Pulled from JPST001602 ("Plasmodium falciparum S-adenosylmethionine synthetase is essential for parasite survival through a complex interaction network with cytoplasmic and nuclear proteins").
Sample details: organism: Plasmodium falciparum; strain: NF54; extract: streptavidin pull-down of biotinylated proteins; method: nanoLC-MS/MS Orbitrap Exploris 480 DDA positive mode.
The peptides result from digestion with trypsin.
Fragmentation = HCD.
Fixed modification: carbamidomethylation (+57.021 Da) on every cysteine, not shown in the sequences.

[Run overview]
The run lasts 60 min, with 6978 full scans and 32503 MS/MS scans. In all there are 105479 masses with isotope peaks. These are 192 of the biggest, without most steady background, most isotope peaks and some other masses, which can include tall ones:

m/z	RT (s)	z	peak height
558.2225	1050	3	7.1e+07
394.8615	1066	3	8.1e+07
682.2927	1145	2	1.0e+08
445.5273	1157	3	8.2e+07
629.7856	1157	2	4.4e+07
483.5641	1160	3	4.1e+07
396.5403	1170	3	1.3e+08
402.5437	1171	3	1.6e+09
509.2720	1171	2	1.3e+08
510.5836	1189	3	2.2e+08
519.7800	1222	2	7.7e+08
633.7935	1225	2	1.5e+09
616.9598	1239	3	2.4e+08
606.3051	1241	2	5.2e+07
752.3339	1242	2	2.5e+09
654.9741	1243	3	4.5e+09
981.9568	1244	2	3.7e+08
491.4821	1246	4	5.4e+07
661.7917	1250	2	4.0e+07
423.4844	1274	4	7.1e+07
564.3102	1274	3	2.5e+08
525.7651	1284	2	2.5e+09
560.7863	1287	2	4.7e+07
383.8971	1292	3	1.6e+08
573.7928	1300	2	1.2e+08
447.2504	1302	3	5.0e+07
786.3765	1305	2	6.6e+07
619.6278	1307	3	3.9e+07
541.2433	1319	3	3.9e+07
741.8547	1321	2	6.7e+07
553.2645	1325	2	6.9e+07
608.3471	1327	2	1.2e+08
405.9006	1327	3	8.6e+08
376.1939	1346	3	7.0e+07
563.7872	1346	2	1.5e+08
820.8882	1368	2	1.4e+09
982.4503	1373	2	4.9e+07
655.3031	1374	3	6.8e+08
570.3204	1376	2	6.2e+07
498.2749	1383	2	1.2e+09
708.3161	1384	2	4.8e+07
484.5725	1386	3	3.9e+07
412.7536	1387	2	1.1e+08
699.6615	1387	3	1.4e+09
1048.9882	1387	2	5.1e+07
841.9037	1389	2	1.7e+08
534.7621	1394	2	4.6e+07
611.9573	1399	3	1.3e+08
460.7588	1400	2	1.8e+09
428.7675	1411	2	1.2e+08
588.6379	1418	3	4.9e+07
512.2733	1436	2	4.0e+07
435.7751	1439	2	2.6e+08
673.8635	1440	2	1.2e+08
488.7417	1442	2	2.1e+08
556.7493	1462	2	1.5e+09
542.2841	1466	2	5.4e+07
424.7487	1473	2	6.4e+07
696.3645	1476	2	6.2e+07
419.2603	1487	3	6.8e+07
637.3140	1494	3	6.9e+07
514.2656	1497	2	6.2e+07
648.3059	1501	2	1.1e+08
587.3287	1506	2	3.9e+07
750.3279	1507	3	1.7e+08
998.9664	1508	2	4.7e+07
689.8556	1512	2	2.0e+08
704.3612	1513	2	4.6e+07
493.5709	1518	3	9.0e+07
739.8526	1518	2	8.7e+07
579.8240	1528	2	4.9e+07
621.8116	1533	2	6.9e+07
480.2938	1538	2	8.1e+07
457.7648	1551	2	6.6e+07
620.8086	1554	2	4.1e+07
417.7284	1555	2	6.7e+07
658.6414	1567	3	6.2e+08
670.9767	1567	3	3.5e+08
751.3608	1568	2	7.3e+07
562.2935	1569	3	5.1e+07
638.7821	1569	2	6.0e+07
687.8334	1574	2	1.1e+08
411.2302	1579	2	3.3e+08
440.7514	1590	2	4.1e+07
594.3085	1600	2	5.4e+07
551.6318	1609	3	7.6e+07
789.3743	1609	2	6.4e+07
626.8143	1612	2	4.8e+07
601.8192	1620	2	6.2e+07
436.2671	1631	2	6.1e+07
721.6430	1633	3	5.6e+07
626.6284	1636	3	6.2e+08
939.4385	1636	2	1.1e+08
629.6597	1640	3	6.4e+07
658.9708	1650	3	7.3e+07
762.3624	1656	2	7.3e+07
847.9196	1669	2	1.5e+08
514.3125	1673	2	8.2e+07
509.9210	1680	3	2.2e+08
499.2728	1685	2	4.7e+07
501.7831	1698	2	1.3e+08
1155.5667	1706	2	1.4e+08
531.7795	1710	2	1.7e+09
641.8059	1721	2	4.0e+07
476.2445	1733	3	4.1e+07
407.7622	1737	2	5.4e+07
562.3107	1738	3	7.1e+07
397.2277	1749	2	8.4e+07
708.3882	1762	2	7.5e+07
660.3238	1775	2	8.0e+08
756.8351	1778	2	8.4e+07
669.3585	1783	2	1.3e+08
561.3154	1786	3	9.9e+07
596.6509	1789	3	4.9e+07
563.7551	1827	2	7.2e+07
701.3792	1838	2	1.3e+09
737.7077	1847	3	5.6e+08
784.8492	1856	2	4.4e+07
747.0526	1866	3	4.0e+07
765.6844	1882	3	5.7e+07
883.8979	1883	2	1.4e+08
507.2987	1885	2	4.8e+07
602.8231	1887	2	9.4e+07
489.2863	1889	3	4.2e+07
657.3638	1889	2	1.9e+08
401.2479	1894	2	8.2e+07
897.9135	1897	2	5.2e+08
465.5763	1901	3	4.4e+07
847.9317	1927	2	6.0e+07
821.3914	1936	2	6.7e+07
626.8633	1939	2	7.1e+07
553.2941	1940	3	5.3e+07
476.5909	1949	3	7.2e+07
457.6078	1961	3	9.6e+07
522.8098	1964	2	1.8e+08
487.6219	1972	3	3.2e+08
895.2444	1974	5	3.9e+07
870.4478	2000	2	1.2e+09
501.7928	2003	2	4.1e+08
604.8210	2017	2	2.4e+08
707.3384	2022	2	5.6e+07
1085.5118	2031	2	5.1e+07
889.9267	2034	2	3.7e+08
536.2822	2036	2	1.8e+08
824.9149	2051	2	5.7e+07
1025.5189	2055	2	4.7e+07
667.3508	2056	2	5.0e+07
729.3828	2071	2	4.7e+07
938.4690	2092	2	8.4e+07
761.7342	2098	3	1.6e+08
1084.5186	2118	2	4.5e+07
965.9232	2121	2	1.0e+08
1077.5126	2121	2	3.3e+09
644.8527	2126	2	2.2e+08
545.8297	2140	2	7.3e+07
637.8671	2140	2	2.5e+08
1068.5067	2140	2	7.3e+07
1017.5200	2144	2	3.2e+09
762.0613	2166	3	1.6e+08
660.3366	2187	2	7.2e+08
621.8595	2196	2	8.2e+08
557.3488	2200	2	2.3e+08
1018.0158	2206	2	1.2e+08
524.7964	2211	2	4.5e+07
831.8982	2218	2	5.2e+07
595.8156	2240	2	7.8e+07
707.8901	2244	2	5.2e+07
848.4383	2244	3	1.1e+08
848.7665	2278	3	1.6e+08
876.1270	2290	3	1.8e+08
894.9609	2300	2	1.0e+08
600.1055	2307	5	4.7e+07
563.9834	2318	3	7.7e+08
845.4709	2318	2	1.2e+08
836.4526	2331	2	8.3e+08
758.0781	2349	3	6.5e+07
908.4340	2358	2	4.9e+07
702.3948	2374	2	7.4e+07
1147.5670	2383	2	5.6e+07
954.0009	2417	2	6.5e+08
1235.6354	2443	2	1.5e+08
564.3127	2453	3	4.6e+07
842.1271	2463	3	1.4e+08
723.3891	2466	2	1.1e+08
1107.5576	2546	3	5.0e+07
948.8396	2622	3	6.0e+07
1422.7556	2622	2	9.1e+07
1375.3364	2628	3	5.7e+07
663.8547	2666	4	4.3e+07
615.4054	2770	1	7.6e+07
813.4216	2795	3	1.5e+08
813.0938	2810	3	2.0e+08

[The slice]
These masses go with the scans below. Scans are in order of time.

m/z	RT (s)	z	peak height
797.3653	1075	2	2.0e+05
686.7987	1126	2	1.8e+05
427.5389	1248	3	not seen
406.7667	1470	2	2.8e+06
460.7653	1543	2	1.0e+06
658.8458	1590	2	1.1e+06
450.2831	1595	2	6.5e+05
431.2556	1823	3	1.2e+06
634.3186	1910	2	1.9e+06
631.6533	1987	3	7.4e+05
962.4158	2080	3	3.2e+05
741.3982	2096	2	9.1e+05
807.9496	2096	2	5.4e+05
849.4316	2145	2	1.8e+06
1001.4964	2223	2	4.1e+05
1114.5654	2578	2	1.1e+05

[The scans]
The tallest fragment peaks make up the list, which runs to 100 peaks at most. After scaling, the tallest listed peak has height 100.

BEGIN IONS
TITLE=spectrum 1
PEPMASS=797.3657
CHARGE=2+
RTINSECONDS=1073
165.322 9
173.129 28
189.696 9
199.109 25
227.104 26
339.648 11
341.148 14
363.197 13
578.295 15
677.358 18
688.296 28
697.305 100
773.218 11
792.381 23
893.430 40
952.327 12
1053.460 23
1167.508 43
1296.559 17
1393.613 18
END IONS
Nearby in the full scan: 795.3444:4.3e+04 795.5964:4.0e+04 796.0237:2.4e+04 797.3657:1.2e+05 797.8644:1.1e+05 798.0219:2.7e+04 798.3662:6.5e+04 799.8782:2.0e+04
Peak labels: 697.305 [y12 2+] | 1167.508 [y10] | 893.430 [y8] | 173.129 [a2] | 688.296 [y12-H2O 2+] | 227.104 [int(PE)] | 199.109 [int(PE-CO)] | 1053.460 [y9] | 792.381 [y7] | 677.358 [y6] | 1393.613 [y12] | 1296.559 [y11] | 578.295 [y5] | 341.148 [int(PEN)] | 363.197 [y3]
Hits:
* SIPENCTDVNTSTR (confident)

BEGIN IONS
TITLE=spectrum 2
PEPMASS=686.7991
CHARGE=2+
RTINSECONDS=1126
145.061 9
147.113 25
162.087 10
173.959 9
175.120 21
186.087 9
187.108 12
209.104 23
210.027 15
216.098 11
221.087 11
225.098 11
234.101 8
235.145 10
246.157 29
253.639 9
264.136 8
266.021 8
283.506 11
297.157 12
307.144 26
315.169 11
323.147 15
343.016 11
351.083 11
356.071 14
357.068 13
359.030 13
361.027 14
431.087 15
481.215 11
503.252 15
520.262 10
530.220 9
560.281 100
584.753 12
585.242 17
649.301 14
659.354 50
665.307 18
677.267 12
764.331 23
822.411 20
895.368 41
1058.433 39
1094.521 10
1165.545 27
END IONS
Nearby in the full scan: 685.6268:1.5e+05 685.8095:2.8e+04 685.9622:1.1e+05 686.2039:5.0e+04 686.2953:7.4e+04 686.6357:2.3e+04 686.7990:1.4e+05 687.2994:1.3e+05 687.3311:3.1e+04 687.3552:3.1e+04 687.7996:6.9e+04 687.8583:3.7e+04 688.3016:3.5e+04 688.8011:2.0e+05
Peak labels: 895.368 [y7] | 1058.433 [y8] | 307.144 [y2] | 147.113 [y1] | 764.331 [y6] | 585.242 [y9-NH3 2+] | 649.301 [y5] | 187.108 [b2] | 584.753 [y9-H2O 2+] | 297.157 [b3-H2O] | 315.169 [b3] | 520.262 [y4]
Hits:
* VSQYMDENVCK (confident)

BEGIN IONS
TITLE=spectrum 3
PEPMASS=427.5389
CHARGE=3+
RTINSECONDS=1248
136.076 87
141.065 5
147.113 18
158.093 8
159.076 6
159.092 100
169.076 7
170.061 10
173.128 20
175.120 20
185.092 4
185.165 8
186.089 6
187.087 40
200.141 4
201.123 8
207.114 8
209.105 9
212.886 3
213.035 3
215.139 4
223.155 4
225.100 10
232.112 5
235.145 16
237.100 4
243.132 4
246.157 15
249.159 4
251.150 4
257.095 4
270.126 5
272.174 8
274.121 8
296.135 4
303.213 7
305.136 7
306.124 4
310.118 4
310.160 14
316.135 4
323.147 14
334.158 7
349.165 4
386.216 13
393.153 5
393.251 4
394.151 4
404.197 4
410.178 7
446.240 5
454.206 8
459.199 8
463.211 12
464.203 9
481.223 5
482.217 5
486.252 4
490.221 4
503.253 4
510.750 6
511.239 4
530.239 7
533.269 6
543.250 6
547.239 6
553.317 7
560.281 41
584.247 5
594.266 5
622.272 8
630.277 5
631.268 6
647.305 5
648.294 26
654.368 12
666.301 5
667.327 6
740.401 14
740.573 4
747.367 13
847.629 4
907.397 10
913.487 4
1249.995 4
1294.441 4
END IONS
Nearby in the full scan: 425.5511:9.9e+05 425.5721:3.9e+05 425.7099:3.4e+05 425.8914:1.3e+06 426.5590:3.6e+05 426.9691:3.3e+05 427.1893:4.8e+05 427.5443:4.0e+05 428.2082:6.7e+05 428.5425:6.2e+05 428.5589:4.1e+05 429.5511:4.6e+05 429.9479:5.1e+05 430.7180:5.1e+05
Peak labels: 159.092 [W immonium] | 136.076 [Y immonium] | 560.281 [y6] | 175.120 [y1] | 246.157 [y2] | 459.199 [b4] | 274.121 [b2] | 158.093 [y1-NH3] | 622.272 [b5] | 186.089 [int(GGA)] | 543.250 [y6-NH3] | 594.266 [a5] | 446.240 [y4] | 503.253 [y5]
Hits:
* WSGQYVGGAEAR (confident)

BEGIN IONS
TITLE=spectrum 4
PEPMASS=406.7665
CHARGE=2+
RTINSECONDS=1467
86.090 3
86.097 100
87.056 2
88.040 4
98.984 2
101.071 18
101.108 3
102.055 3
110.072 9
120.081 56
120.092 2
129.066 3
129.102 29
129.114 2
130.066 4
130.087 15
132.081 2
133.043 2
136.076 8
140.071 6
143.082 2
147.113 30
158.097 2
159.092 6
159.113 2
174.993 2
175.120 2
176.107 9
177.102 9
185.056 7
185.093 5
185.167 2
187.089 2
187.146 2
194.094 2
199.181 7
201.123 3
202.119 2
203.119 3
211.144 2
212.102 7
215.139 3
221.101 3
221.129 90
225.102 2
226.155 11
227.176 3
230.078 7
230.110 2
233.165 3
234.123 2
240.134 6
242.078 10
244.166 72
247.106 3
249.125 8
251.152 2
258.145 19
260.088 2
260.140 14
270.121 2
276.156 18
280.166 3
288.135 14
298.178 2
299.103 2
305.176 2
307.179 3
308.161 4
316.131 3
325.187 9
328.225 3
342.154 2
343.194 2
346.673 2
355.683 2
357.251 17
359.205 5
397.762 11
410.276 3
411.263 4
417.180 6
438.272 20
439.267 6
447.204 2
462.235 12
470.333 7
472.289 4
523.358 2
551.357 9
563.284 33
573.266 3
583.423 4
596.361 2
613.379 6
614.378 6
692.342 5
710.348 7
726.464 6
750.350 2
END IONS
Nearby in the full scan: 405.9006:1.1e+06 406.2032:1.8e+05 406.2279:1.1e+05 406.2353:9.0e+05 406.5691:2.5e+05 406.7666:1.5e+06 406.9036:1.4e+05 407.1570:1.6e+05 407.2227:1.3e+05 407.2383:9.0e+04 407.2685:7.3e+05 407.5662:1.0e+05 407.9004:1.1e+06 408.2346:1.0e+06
Peak labels: 86.097 [L/I immonium] | 244.166 [y2] | 147.113 [y1] | 129.102 [y1-H2O] | 438.272 [b4-H2O] | 101.071 [a1] | 357.251 [y3] | 130.087 [y1-NH3] | 226.155 [y2-H2O] | 397.762 [precursor-H2O 2+] | 551.357 [b5-H2O] | 325.187 [b3-H2O] | 470.333 [y4] | 212.102 [b2-H2O] | 583.423 [y5] | 101.108 [K immonium] | 328.225 [int(TII)] | 343.194 [b3] | 202.119 [a2] | 230.110 [b2]
Hits:
* QTIIIPK (confident)

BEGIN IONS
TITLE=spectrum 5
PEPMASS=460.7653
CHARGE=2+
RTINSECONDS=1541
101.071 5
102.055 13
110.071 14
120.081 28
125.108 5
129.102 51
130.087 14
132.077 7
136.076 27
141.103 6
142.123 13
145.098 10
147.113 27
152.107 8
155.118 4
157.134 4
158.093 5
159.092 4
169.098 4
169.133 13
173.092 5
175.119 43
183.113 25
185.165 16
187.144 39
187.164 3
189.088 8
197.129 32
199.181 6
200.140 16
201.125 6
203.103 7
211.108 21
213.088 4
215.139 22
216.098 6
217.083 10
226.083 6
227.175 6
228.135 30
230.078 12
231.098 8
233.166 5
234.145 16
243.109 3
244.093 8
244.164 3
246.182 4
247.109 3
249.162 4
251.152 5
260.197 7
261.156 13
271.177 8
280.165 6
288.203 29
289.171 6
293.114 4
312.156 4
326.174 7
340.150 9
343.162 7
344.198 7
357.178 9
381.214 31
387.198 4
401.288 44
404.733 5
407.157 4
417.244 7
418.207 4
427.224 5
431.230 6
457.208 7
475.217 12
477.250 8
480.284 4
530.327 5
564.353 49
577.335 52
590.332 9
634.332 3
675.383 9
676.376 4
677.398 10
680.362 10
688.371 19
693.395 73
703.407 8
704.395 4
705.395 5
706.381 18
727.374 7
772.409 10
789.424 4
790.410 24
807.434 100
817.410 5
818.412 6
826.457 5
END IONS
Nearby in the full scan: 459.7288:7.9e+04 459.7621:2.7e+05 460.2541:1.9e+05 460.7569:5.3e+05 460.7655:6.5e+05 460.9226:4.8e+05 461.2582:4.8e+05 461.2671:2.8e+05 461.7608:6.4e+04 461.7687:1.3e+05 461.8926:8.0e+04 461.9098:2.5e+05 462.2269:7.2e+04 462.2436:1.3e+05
Peak labels: 807.434 [y6] | 693.395 [y5] | 564.353 [y4] | 401.288 [y3] | 175.119 [y1] | 228.135 [b2] | 288.203 [y2] | 136.076 [Y immonium] | 790.410 [y6-NH3] | 211.108 [b2-NH3] | 200.140 [a2] | 102.055 [E immonium] | 675.383 [y5-H2O] | 340.150 [b3-NH3] | 357.178 [b3] | 271.177 [y2-NH3] | 158.093 [y1-NH3] | 789.424 [y6-H2O] | 407.157 [int(NEY)]
Hits:
* LNEYILR (tentative)
* INEYLIR (tentative)
Likely co-fragmented peptide: LTEPVFSK (2+, m/z 460.76): 147.113 [y1] | 215.139 [b2] | 234.145 [y2] | 381.214 [y3] | 480.284 [y4] | 577.335 [y5] | 706.381 [y6]

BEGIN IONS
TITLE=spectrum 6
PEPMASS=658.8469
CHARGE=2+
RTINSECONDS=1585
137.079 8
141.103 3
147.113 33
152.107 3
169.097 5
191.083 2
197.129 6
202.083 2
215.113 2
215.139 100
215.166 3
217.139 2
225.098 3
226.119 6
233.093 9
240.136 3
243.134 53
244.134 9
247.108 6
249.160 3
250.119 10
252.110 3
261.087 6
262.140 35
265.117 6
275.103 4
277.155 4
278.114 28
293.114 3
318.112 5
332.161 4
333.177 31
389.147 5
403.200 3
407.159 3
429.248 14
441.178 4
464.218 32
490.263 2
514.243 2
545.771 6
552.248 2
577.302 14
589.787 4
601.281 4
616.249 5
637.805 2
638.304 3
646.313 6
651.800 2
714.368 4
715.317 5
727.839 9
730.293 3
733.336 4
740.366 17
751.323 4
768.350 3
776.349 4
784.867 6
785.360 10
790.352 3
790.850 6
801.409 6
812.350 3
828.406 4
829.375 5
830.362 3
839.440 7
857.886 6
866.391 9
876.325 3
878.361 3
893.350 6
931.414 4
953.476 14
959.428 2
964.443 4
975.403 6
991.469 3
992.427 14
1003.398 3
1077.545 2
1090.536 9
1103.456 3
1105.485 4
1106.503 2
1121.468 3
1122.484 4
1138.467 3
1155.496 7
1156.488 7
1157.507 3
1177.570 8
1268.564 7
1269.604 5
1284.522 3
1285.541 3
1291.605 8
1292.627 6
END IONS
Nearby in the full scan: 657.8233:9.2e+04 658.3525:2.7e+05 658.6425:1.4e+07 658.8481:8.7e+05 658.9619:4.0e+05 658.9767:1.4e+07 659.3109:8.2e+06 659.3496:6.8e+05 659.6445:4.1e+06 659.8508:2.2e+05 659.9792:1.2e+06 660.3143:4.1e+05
Peak labels: 147.113 [y1] | 429.248 [y5] | 801.409 [y9] | 169.097 [b2] | 714.368 [y8] | 141.103 [a2] | 240.136 [b3] | 403.200 [b4] | 1077.545 [y11]
Hits:
* APAYISIGDPGAGK (fairly confident)
Likely co-fragmented peptide: LEYNYNSHNVYIMADK (3+, m/z 658.64): 243.134 [b2] | 262.140 [y2] | 333.177 [y3] | 464.218 [y4] | 577.302 [y5] | 740.366 [y6] | 953.476 [y8] | 1090.536 [y9] | 1177.570 [y10] | 1291.605 [y11]

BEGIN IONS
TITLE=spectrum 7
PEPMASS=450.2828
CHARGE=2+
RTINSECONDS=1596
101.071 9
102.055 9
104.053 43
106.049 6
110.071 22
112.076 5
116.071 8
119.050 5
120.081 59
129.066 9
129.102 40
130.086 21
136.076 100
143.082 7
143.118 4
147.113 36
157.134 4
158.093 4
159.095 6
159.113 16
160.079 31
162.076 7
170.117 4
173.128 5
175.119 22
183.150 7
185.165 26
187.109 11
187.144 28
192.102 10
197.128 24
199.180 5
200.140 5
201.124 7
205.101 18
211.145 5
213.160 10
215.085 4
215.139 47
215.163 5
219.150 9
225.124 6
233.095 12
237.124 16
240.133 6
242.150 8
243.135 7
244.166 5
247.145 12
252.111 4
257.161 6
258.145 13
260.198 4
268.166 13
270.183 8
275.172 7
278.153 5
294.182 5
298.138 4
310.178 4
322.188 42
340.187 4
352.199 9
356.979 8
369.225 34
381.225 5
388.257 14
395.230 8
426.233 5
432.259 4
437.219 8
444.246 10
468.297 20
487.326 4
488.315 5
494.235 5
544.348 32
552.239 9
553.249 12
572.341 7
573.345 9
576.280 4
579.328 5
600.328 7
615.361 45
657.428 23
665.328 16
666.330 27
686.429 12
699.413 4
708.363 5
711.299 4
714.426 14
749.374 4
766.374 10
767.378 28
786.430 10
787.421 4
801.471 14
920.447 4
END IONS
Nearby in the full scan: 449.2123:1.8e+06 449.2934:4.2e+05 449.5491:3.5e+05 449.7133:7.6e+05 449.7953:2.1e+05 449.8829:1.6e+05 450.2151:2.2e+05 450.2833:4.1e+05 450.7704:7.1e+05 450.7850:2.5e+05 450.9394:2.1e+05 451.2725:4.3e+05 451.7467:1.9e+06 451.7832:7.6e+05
Peak labels: 215.139 [a2] | 129.102 [y1-H2O] | 147.113 [y1] | 544.348 [y5] | 657.428 [y6] | 130.086 [y1-NH3] | 388.257 [y3] | 258.145 [y2-NH3] | 101.071 [Q immonium] | 102.055 [a1] | 395.230 [b4-H2O] | 243.135 [b2] | 275.172 [y2] | 257.161 [y2-H2O] | 225.124 [b2-H2O] | 244.166 [y4 2+] | 487.326 [y4]
Hits:
* EIIGVLQK (confident)

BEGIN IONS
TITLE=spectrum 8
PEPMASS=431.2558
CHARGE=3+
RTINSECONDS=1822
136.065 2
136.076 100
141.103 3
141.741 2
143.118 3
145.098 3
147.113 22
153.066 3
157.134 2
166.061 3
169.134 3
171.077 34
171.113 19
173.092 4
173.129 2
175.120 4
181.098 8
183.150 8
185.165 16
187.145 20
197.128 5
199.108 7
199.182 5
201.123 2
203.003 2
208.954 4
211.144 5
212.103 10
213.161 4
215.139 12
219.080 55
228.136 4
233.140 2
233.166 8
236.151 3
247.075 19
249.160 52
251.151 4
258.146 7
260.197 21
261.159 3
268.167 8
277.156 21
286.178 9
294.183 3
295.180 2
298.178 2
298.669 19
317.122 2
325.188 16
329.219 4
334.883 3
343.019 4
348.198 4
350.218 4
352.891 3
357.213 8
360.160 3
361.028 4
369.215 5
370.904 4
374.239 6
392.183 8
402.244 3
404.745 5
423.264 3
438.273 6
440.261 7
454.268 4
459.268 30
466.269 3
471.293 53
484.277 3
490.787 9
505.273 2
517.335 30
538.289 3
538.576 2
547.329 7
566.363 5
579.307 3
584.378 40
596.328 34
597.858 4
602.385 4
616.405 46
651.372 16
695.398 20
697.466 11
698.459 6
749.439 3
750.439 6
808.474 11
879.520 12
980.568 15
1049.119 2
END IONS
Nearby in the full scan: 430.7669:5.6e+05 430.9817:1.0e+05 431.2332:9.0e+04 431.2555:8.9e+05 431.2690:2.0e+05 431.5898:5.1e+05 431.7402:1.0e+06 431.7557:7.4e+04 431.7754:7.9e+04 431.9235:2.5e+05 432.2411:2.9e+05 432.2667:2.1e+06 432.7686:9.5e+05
Peak labels: 596.328 [y5] | 459.268 [y4] | 695.398 [y6] | 171.113 [a2] | 298.669 [y5 2+] | 980.568 [y9] | 879.520 [y8] | 808.474 [y7] | 286.178 [int(LTA)] | 490.787 [y9 2+] | 181.098 [b2-H2O] | 268.167 [int(LTA-H2O)] | 199.108 [b2] | 440.261 [y8 2+] | 547.329 [y10 2+] | 404.745 [y7 2+] | 348.198 [y6 2+] | 597.858 [y11 2+] | 175.120 [y1] | 350.218 [int(LVH)] | 402.244 [y3] | 484.277 [b5] | 579.307 [y5-NH3] | 466.269 [b5-H2O] | 294.183 [b3-H2O]
Hits:
* PTLTALVHGLNR (confident)

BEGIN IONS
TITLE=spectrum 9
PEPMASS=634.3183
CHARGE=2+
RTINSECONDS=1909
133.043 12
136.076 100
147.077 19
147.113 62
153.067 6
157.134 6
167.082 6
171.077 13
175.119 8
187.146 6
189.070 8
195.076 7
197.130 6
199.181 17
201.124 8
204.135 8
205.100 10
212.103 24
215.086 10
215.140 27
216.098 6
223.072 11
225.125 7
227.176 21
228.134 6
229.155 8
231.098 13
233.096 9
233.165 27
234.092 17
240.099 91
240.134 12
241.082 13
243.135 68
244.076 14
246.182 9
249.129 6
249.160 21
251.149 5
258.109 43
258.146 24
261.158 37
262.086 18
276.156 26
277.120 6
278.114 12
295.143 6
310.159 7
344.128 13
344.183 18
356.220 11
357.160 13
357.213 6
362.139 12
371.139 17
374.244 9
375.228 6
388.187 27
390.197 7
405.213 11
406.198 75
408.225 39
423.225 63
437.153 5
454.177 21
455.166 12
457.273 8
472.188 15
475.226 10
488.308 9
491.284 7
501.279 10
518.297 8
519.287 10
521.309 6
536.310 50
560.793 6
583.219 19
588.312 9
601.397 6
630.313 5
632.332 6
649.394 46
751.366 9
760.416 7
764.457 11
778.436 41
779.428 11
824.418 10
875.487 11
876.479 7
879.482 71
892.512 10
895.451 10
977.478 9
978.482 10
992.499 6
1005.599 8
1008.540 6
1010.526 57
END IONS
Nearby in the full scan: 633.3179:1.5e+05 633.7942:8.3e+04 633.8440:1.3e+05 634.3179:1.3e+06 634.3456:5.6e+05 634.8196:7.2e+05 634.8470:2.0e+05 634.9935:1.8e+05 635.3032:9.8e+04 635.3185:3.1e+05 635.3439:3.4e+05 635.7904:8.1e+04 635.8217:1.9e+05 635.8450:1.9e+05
Peak labels: 240.099 [b2-H2O] | 406.198 [y3-NH3] | 879.482 [y7] | 243.135 [int(EI)] | 423.225 [y3] | 147.113 [y1] | 1010.526 [y8] | 536.310 [y4] | 649.394 [y5] | 258.109 [b2] | 778.436 [y6] | 261.158 [int(LF)] | 215.140 [int(EI-CO)] | 233.165 [int(LF-CO)] | 276.156 [y2] | 258.146 [y2-H2O] | 227.176 [int(IL)] | 344.183 [int(TEI)] | 371.139 [b3-H2O] | 199.181 [int(IL-CO)] | 472.188 [b4-H2O] | 231.098 [int(TE)] | 241.082 [b2-NH3] | 344.128 [int(MTE-H2O)] | 362.139 [int(MTE)] | 356.220 [int(EIL)] | 405.213 [y3-H2O] | 519.287 [y4-NH3] | 205.100 [int(MT-CO)] | 475.226 [int(MTEI)] | 215.086 [int(MT-H2O)] | 233.096 [int(MT)] | 374.244 [int(ILF)] | 518.297 [y4-H2O] | 225.125 [int(EI-H2O)] | 560.793 [y9-H2O 2+] | 277.120 [int(FE)]
Hits:
* EQMTEILFEK (confident)
Likely co-fragmented peptide: CTIQYIIEVK (2+, m/z 633.84): 246.182 [y2] | 262.086 [b2] | 375.228 [y3] | 488.308 [y4] | 601.397 [y5] | 764.457 [y6] | 892.512 [y7] | 1005.599 [y8]

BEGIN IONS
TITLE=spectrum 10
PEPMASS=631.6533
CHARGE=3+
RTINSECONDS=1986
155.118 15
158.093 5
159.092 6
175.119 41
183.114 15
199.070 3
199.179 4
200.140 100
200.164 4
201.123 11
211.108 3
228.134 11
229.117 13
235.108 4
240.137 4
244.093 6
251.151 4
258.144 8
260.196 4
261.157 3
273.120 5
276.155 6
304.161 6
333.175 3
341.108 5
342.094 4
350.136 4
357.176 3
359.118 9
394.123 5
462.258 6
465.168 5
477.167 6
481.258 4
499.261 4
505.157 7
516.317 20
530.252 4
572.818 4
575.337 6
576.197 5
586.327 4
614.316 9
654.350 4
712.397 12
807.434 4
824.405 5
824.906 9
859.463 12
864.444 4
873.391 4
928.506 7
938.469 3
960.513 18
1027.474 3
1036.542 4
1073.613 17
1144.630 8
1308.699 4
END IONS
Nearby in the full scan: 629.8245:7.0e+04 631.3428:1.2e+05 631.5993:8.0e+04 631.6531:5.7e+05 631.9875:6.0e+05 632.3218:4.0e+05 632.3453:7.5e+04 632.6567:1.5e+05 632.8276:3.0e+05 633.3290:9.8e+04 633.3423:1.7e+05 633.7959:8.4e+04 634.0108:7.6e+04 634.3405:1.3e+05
Peak labels: 200.140 [a2] | 960.513 [y8] | 1073.613 [y9] | 183.114 [int(IS-H2O)] | 229.117 [int(VE)] | 859.463 [y7] | 712.397 [y6] | 228.134 [b2] | 201.123 [int(IS)] | 824.906 [y14-NH3 2+] | 359.118 [int(QDD)] | 1144.630 [y10] | 258.144 [y2-H2O] | 575.337 [y5] | 276.155 [y2] | 462.258 [y4] | 244.093 [int(QD)] | 394.123 [int(DDY)] | 824.405 [y14-H2O 2+] | 499.261 [int(LTFH)] | 572.818 [y10 2+] | 654.350 [y11 2+] | 251.151 [int(HI)] | 350.136 [int(DYA)] | 235.108 [int(YA)] | 211.108 [b2-NH3] | 357.176 [int(IQD)]
Hits:
* NIQDDYALTFHISVEK (confident)

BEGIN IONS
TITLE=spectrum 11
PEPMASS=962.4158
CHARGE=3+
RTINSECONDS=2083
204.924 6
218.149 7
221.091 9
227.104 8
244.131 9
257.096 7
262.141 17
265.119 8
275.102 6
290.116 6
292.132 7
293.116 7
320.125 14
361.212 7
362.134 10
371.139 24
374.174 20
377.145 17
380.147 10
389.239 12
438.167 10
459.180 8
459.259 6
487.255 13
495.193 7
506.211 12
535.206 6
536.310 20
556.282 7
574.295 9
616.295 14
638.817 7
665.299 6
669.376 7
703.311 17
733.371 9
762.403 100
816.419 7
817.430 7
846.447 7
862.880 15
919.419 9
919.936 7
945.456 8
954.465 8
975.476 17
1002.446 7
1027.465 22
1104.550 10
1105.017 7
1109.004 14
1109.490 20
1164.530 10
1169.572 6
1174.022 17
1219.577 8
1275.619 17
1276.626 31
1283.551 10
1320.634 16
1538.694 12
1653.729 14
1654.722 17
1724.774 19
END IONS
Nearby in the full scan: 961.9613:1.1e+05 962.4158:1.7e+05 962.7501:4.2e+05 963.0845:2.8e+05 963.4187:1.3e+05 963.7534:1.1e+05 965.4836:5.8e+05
Peak labels: 1027.465 [y18 2+] | 1724.774 [y15] | 262.141 [y2] | 1654.722 [y14 iso1] | 377.145 [b4] | 1320.634 [y11] | 862.880 [y15 2+] | 1653.729 [y14] | 1109.004 [y19 2+] | 320.125 [b3] | 1538.694 [y13] | 362.134 [int(EYS-H2O)] | 1164.530 [y20-H2O 2+] | 1283.551 [y22 2+] | 380.147 [int(EYS)] | 1104.550 [y9] | 733.371 [y6] | 919.419 [y16 2+] | 244.131 [y2-H2O] | 1219.577 [y10] | 846.447 [y7] | 361.212 [y3] | 292.132 [a3]
Hits:
* DGFGYEYSELADSMTDEEIDKEVDK (confident)

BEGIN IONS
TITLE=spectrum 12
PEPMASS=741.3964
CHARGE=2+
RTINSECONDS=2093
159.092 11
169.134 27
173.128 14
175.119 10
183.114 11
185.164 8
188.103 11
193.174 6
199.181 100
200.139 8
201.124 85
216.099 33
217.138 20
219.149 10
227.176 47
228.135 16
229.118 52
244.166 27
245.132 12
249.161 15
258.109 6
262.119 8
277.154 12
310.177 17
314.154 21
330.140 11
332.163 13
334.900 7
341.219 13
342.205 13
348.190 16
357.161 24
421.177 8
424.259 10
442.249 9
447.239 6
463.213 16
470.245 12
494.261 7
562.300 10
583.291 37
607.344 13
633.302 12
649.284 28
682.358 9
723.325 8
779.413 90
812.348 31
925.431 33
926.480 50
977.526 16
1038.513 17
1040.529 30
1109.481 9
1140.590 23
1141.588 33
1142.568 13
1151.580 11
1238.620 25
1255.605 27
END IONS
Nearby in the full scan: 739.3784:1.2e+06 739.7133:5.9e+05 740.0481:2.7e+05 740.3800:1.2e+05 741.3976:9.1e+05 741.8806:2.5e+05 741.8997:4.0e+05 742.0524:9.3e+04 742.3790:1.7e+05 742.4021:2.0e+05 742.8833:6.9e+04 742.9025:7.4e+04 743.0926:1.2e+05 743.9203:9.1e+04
Peak labels: 199.181 [a2] | 779.413 [y6] | 926.480 [y7] | 227.176 [b2] | 583.291 [y4] | 1040.529 [y8] | 1255.605 [y10] | 357.161 [int(PVC)] | 310.177 [y2] | 341.219 [b3] | 470.245 [int(PVCI)] | 330.140 [int(NTN)] | 424.259 [b4-H2O] | 682.358 [y5]
Hits:
* LLNTNFPVCIYK (confident)

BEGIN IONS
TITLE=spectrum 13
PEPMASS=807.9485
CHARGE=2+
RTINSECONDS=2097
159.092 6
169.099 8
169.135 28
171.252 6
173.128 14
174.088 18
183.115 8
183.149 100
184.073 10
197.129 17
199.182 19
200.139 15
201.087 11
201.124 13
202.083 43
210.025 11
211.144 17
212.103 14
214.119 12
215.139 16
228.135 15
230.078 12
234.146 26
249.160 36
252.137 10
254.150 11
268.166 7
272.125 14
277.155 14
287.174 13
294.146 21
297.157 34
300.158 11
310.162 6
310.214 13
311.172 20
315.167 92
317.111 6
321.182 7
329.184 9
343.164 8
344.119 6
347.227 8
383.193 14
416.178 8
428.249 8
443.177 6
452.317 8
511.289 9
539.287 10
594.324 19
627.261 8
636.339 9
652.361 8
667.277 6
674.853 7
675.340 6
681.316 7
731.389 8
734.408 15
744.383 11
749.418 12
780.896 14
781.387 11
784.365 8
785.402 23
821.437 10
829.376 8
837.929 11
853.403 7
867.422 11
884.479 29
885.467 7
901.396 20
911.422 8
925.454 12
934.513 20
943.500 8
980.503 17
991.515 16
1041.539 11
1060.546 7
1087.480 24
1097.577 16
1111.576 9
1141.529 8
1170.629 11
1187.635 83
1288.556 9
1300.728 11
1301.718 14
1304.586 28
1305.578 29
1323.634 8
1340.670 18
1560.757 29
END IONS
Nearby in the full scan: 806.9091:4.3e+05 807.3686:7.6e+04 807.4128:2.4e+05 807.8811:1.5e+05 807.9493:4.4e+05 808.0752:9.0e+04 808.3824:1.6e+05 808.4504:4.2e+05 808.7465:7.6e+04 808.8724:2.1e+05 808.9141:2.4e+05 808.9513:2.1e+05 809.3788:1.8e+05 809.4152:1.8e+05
Peak labels: 315.167 [b3] | 1187.635 [y10] | 202.083 [b2] | 297.157 [b3-H2O] | 594.324 [y10 2+] | 174.088 [a2] | 991.515 [y8] | 734.408 [y6] | 287.174 [a3] | 310.214 [int(LPV)] | 1300.728 [y11] | 1170.629 [y10-NH3] | 184.073 [b2-H2O] | 428.249 [b4]
Hits:
* NSILPVQENNFLVK (fairly confident)

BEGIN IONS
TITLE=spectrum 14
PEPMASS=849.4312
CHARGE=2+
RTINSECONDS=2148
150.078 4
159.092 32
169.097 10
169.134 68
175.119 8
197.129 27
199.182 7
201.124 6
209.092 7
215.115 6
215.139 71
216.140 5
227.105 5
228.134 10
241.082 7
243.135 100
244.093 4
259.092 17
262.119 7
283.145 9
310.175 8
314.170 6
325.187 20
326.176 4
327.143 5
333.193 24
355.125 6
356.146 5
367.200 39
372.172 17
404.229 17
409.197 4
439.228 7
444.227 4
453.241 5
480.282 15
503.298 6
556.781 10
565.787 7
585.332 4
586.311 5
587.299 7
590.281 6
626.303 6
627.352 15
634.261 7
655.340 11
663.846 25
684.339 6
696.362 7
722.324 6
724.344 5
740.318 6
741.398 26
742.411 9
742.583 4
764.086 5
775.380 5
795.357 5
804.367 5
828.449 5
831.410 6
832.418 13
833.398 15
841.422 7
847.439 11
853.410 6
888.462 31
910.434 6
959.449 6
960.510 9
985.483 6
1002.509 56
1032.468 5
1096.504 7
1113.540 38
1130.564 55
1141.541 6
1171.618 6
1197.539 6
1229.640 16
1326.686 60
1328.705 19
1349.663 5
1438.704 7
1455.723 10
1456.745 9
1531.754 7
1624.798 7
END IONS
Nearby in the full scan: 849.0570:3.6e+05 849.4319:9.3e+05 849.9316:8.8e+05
Peak labels: 243.135 [b2] | 215.139 [a2] | 169.134 [int(PV-CO)] | 1326.686 [y11] | 1002.509 [y8] | 1130.564 [y9] | 367.200 [y3] | 1113.540 [y9-NH3] | 888.462 [y7] | 197.129 [int(PV)] | 741.398 [y6] | 663.846 [y11 2+] | 325.187 [int(PVQ)] | 259.092 [int(EE)] | 372.172 [b3] | 1229.640 [y10] | 480.282 [y4] | 627.352 [y5] | 655.340 [y11-NH3 2+] | 228.134 [int(VQ)] | 1455.723 [y12] | 310.175 [y2] | 262.119 [int(NF)] | 565.787 [y9 2+] | 439.228 [int(PVQN)] | 1438.704 [y12-NH3] | 696.362 [b6] | 209.092 [int(EP-H2O)] | 241.082 [int(EE-H2O)] | 985.483 [y8-NH3] | 227.105 [int(EP)] | 356.146 [int(EEP)]
Hits:
* IEEPVQNFNFLGYK (confident)

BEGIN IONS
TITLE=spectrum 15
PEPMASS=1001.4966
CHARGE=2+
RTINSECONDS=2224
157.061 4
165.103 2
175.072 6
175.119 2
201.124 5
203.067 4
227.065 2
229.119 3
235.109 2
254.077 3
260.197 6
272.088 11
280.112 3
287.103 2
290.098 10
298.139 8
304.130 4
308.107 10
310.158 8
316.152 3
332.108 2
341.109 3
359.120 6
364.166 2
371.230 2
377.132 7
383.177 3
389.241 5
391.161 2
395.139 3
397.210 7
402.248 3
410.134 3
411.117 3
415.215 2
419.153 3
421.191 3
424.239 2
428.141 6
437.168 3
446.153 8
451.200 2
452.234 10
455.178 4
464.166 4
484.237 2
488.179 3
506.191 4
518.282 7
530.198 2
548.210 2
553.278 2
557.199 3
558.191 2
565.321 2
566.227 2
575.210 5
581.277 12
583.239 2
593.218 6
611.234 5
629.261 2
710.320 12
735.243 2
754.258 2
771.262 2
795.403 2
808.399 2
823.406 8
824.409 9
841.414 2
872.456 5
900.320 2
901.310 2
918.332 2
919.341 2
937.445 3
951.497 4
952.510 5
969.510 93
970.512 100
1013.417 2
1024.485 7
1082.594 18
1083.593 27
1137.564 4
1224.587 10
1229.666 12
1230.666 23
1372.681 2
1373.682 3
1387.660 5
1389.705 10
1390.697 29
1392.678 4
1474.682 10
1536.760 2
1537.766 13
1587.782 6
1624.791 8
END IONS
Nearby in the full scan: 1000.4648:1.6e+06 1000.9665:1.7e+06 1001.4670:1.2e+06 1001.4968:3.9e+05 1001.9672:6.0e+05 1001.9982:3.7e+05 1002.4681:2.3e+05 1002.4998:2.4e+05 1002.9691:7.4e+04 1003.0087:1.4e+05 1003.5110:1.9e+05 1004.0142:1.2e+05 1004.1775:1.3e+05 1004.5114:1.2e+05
Peak labels: 1474.682 [y12] | 1224.587 [y10] | 298.139 [b3-H2O] | 1024.485 [y8] | 397.210 [b4-H2O] | 1587.782 [y13] | 201.124 [a2] | 1387.660 [y11] | 1137.564 [y9] | 937.445 [y7] | 229.119 [b2] | 402.248 [y3] | 316.152 [b3] | 175.119 [y1] | 415.215 [b4] | 808.399 [y6]
Hits:
* DISVLSYSLSEQYDNLR (fairly confident)

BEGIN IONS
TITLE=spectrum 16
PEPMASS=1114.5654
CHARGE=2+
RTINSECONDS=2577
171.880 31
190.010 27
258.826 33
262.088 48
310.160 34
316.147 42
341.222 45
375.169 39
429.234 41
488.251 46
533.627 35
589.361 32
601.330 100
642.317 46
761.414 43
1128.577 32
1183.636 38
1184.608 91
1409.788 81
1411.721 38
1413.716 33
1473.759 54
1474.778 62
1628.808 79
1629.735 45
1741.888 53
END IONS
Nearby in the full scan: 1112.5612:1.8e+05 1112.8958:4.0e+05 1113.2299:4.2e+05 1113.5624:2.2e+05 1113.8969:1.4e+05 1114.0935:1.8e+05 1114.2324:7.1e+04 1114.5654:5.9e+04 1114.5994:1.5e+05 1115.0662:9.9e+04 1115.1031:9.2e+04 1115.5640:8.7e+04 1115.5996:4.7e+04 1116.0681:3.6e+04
Peak labels: 601.330 [b5] | 488.251 [b4] | 341.222 [b3] | 1411.721 [y12] | 589.361 [y5]
Hits:
* LLNM[+15.9949]LSEEVFEFGNETLVK (fairly confident)

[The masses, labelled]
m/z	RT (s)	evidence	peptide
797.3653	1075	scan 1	SIPENCTDVNTSTR
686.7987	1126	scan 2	VSQYMDENVCK
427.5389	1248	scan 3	WSGQYVGGAEAR
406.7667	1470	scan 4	QTIIIPK
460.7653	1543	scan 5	LNEYILR (I or L uncertain)
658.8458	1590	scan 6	APAYISIGDPGAGK
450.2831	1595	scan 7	EIIGVLQK
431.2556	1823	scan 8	PTLTALVHGLNR
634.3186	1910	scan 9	EQMTEILFEK
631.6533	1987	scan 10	NIQDDYALTFHISVEK
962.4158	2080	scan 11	DGFGYEYSELADSMTDEEIDKEVDK
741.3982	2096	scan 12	LLNTNFPVCIYK
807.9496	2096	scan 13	NSILPVQENNFLVK
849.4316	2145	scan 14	IEEPVQNFNFLGYK
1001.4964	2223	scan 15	DISVLSYSLSEQYDNLR
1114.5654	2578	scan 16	LLNM[+15.9949]LSEEVFEFGNETLVK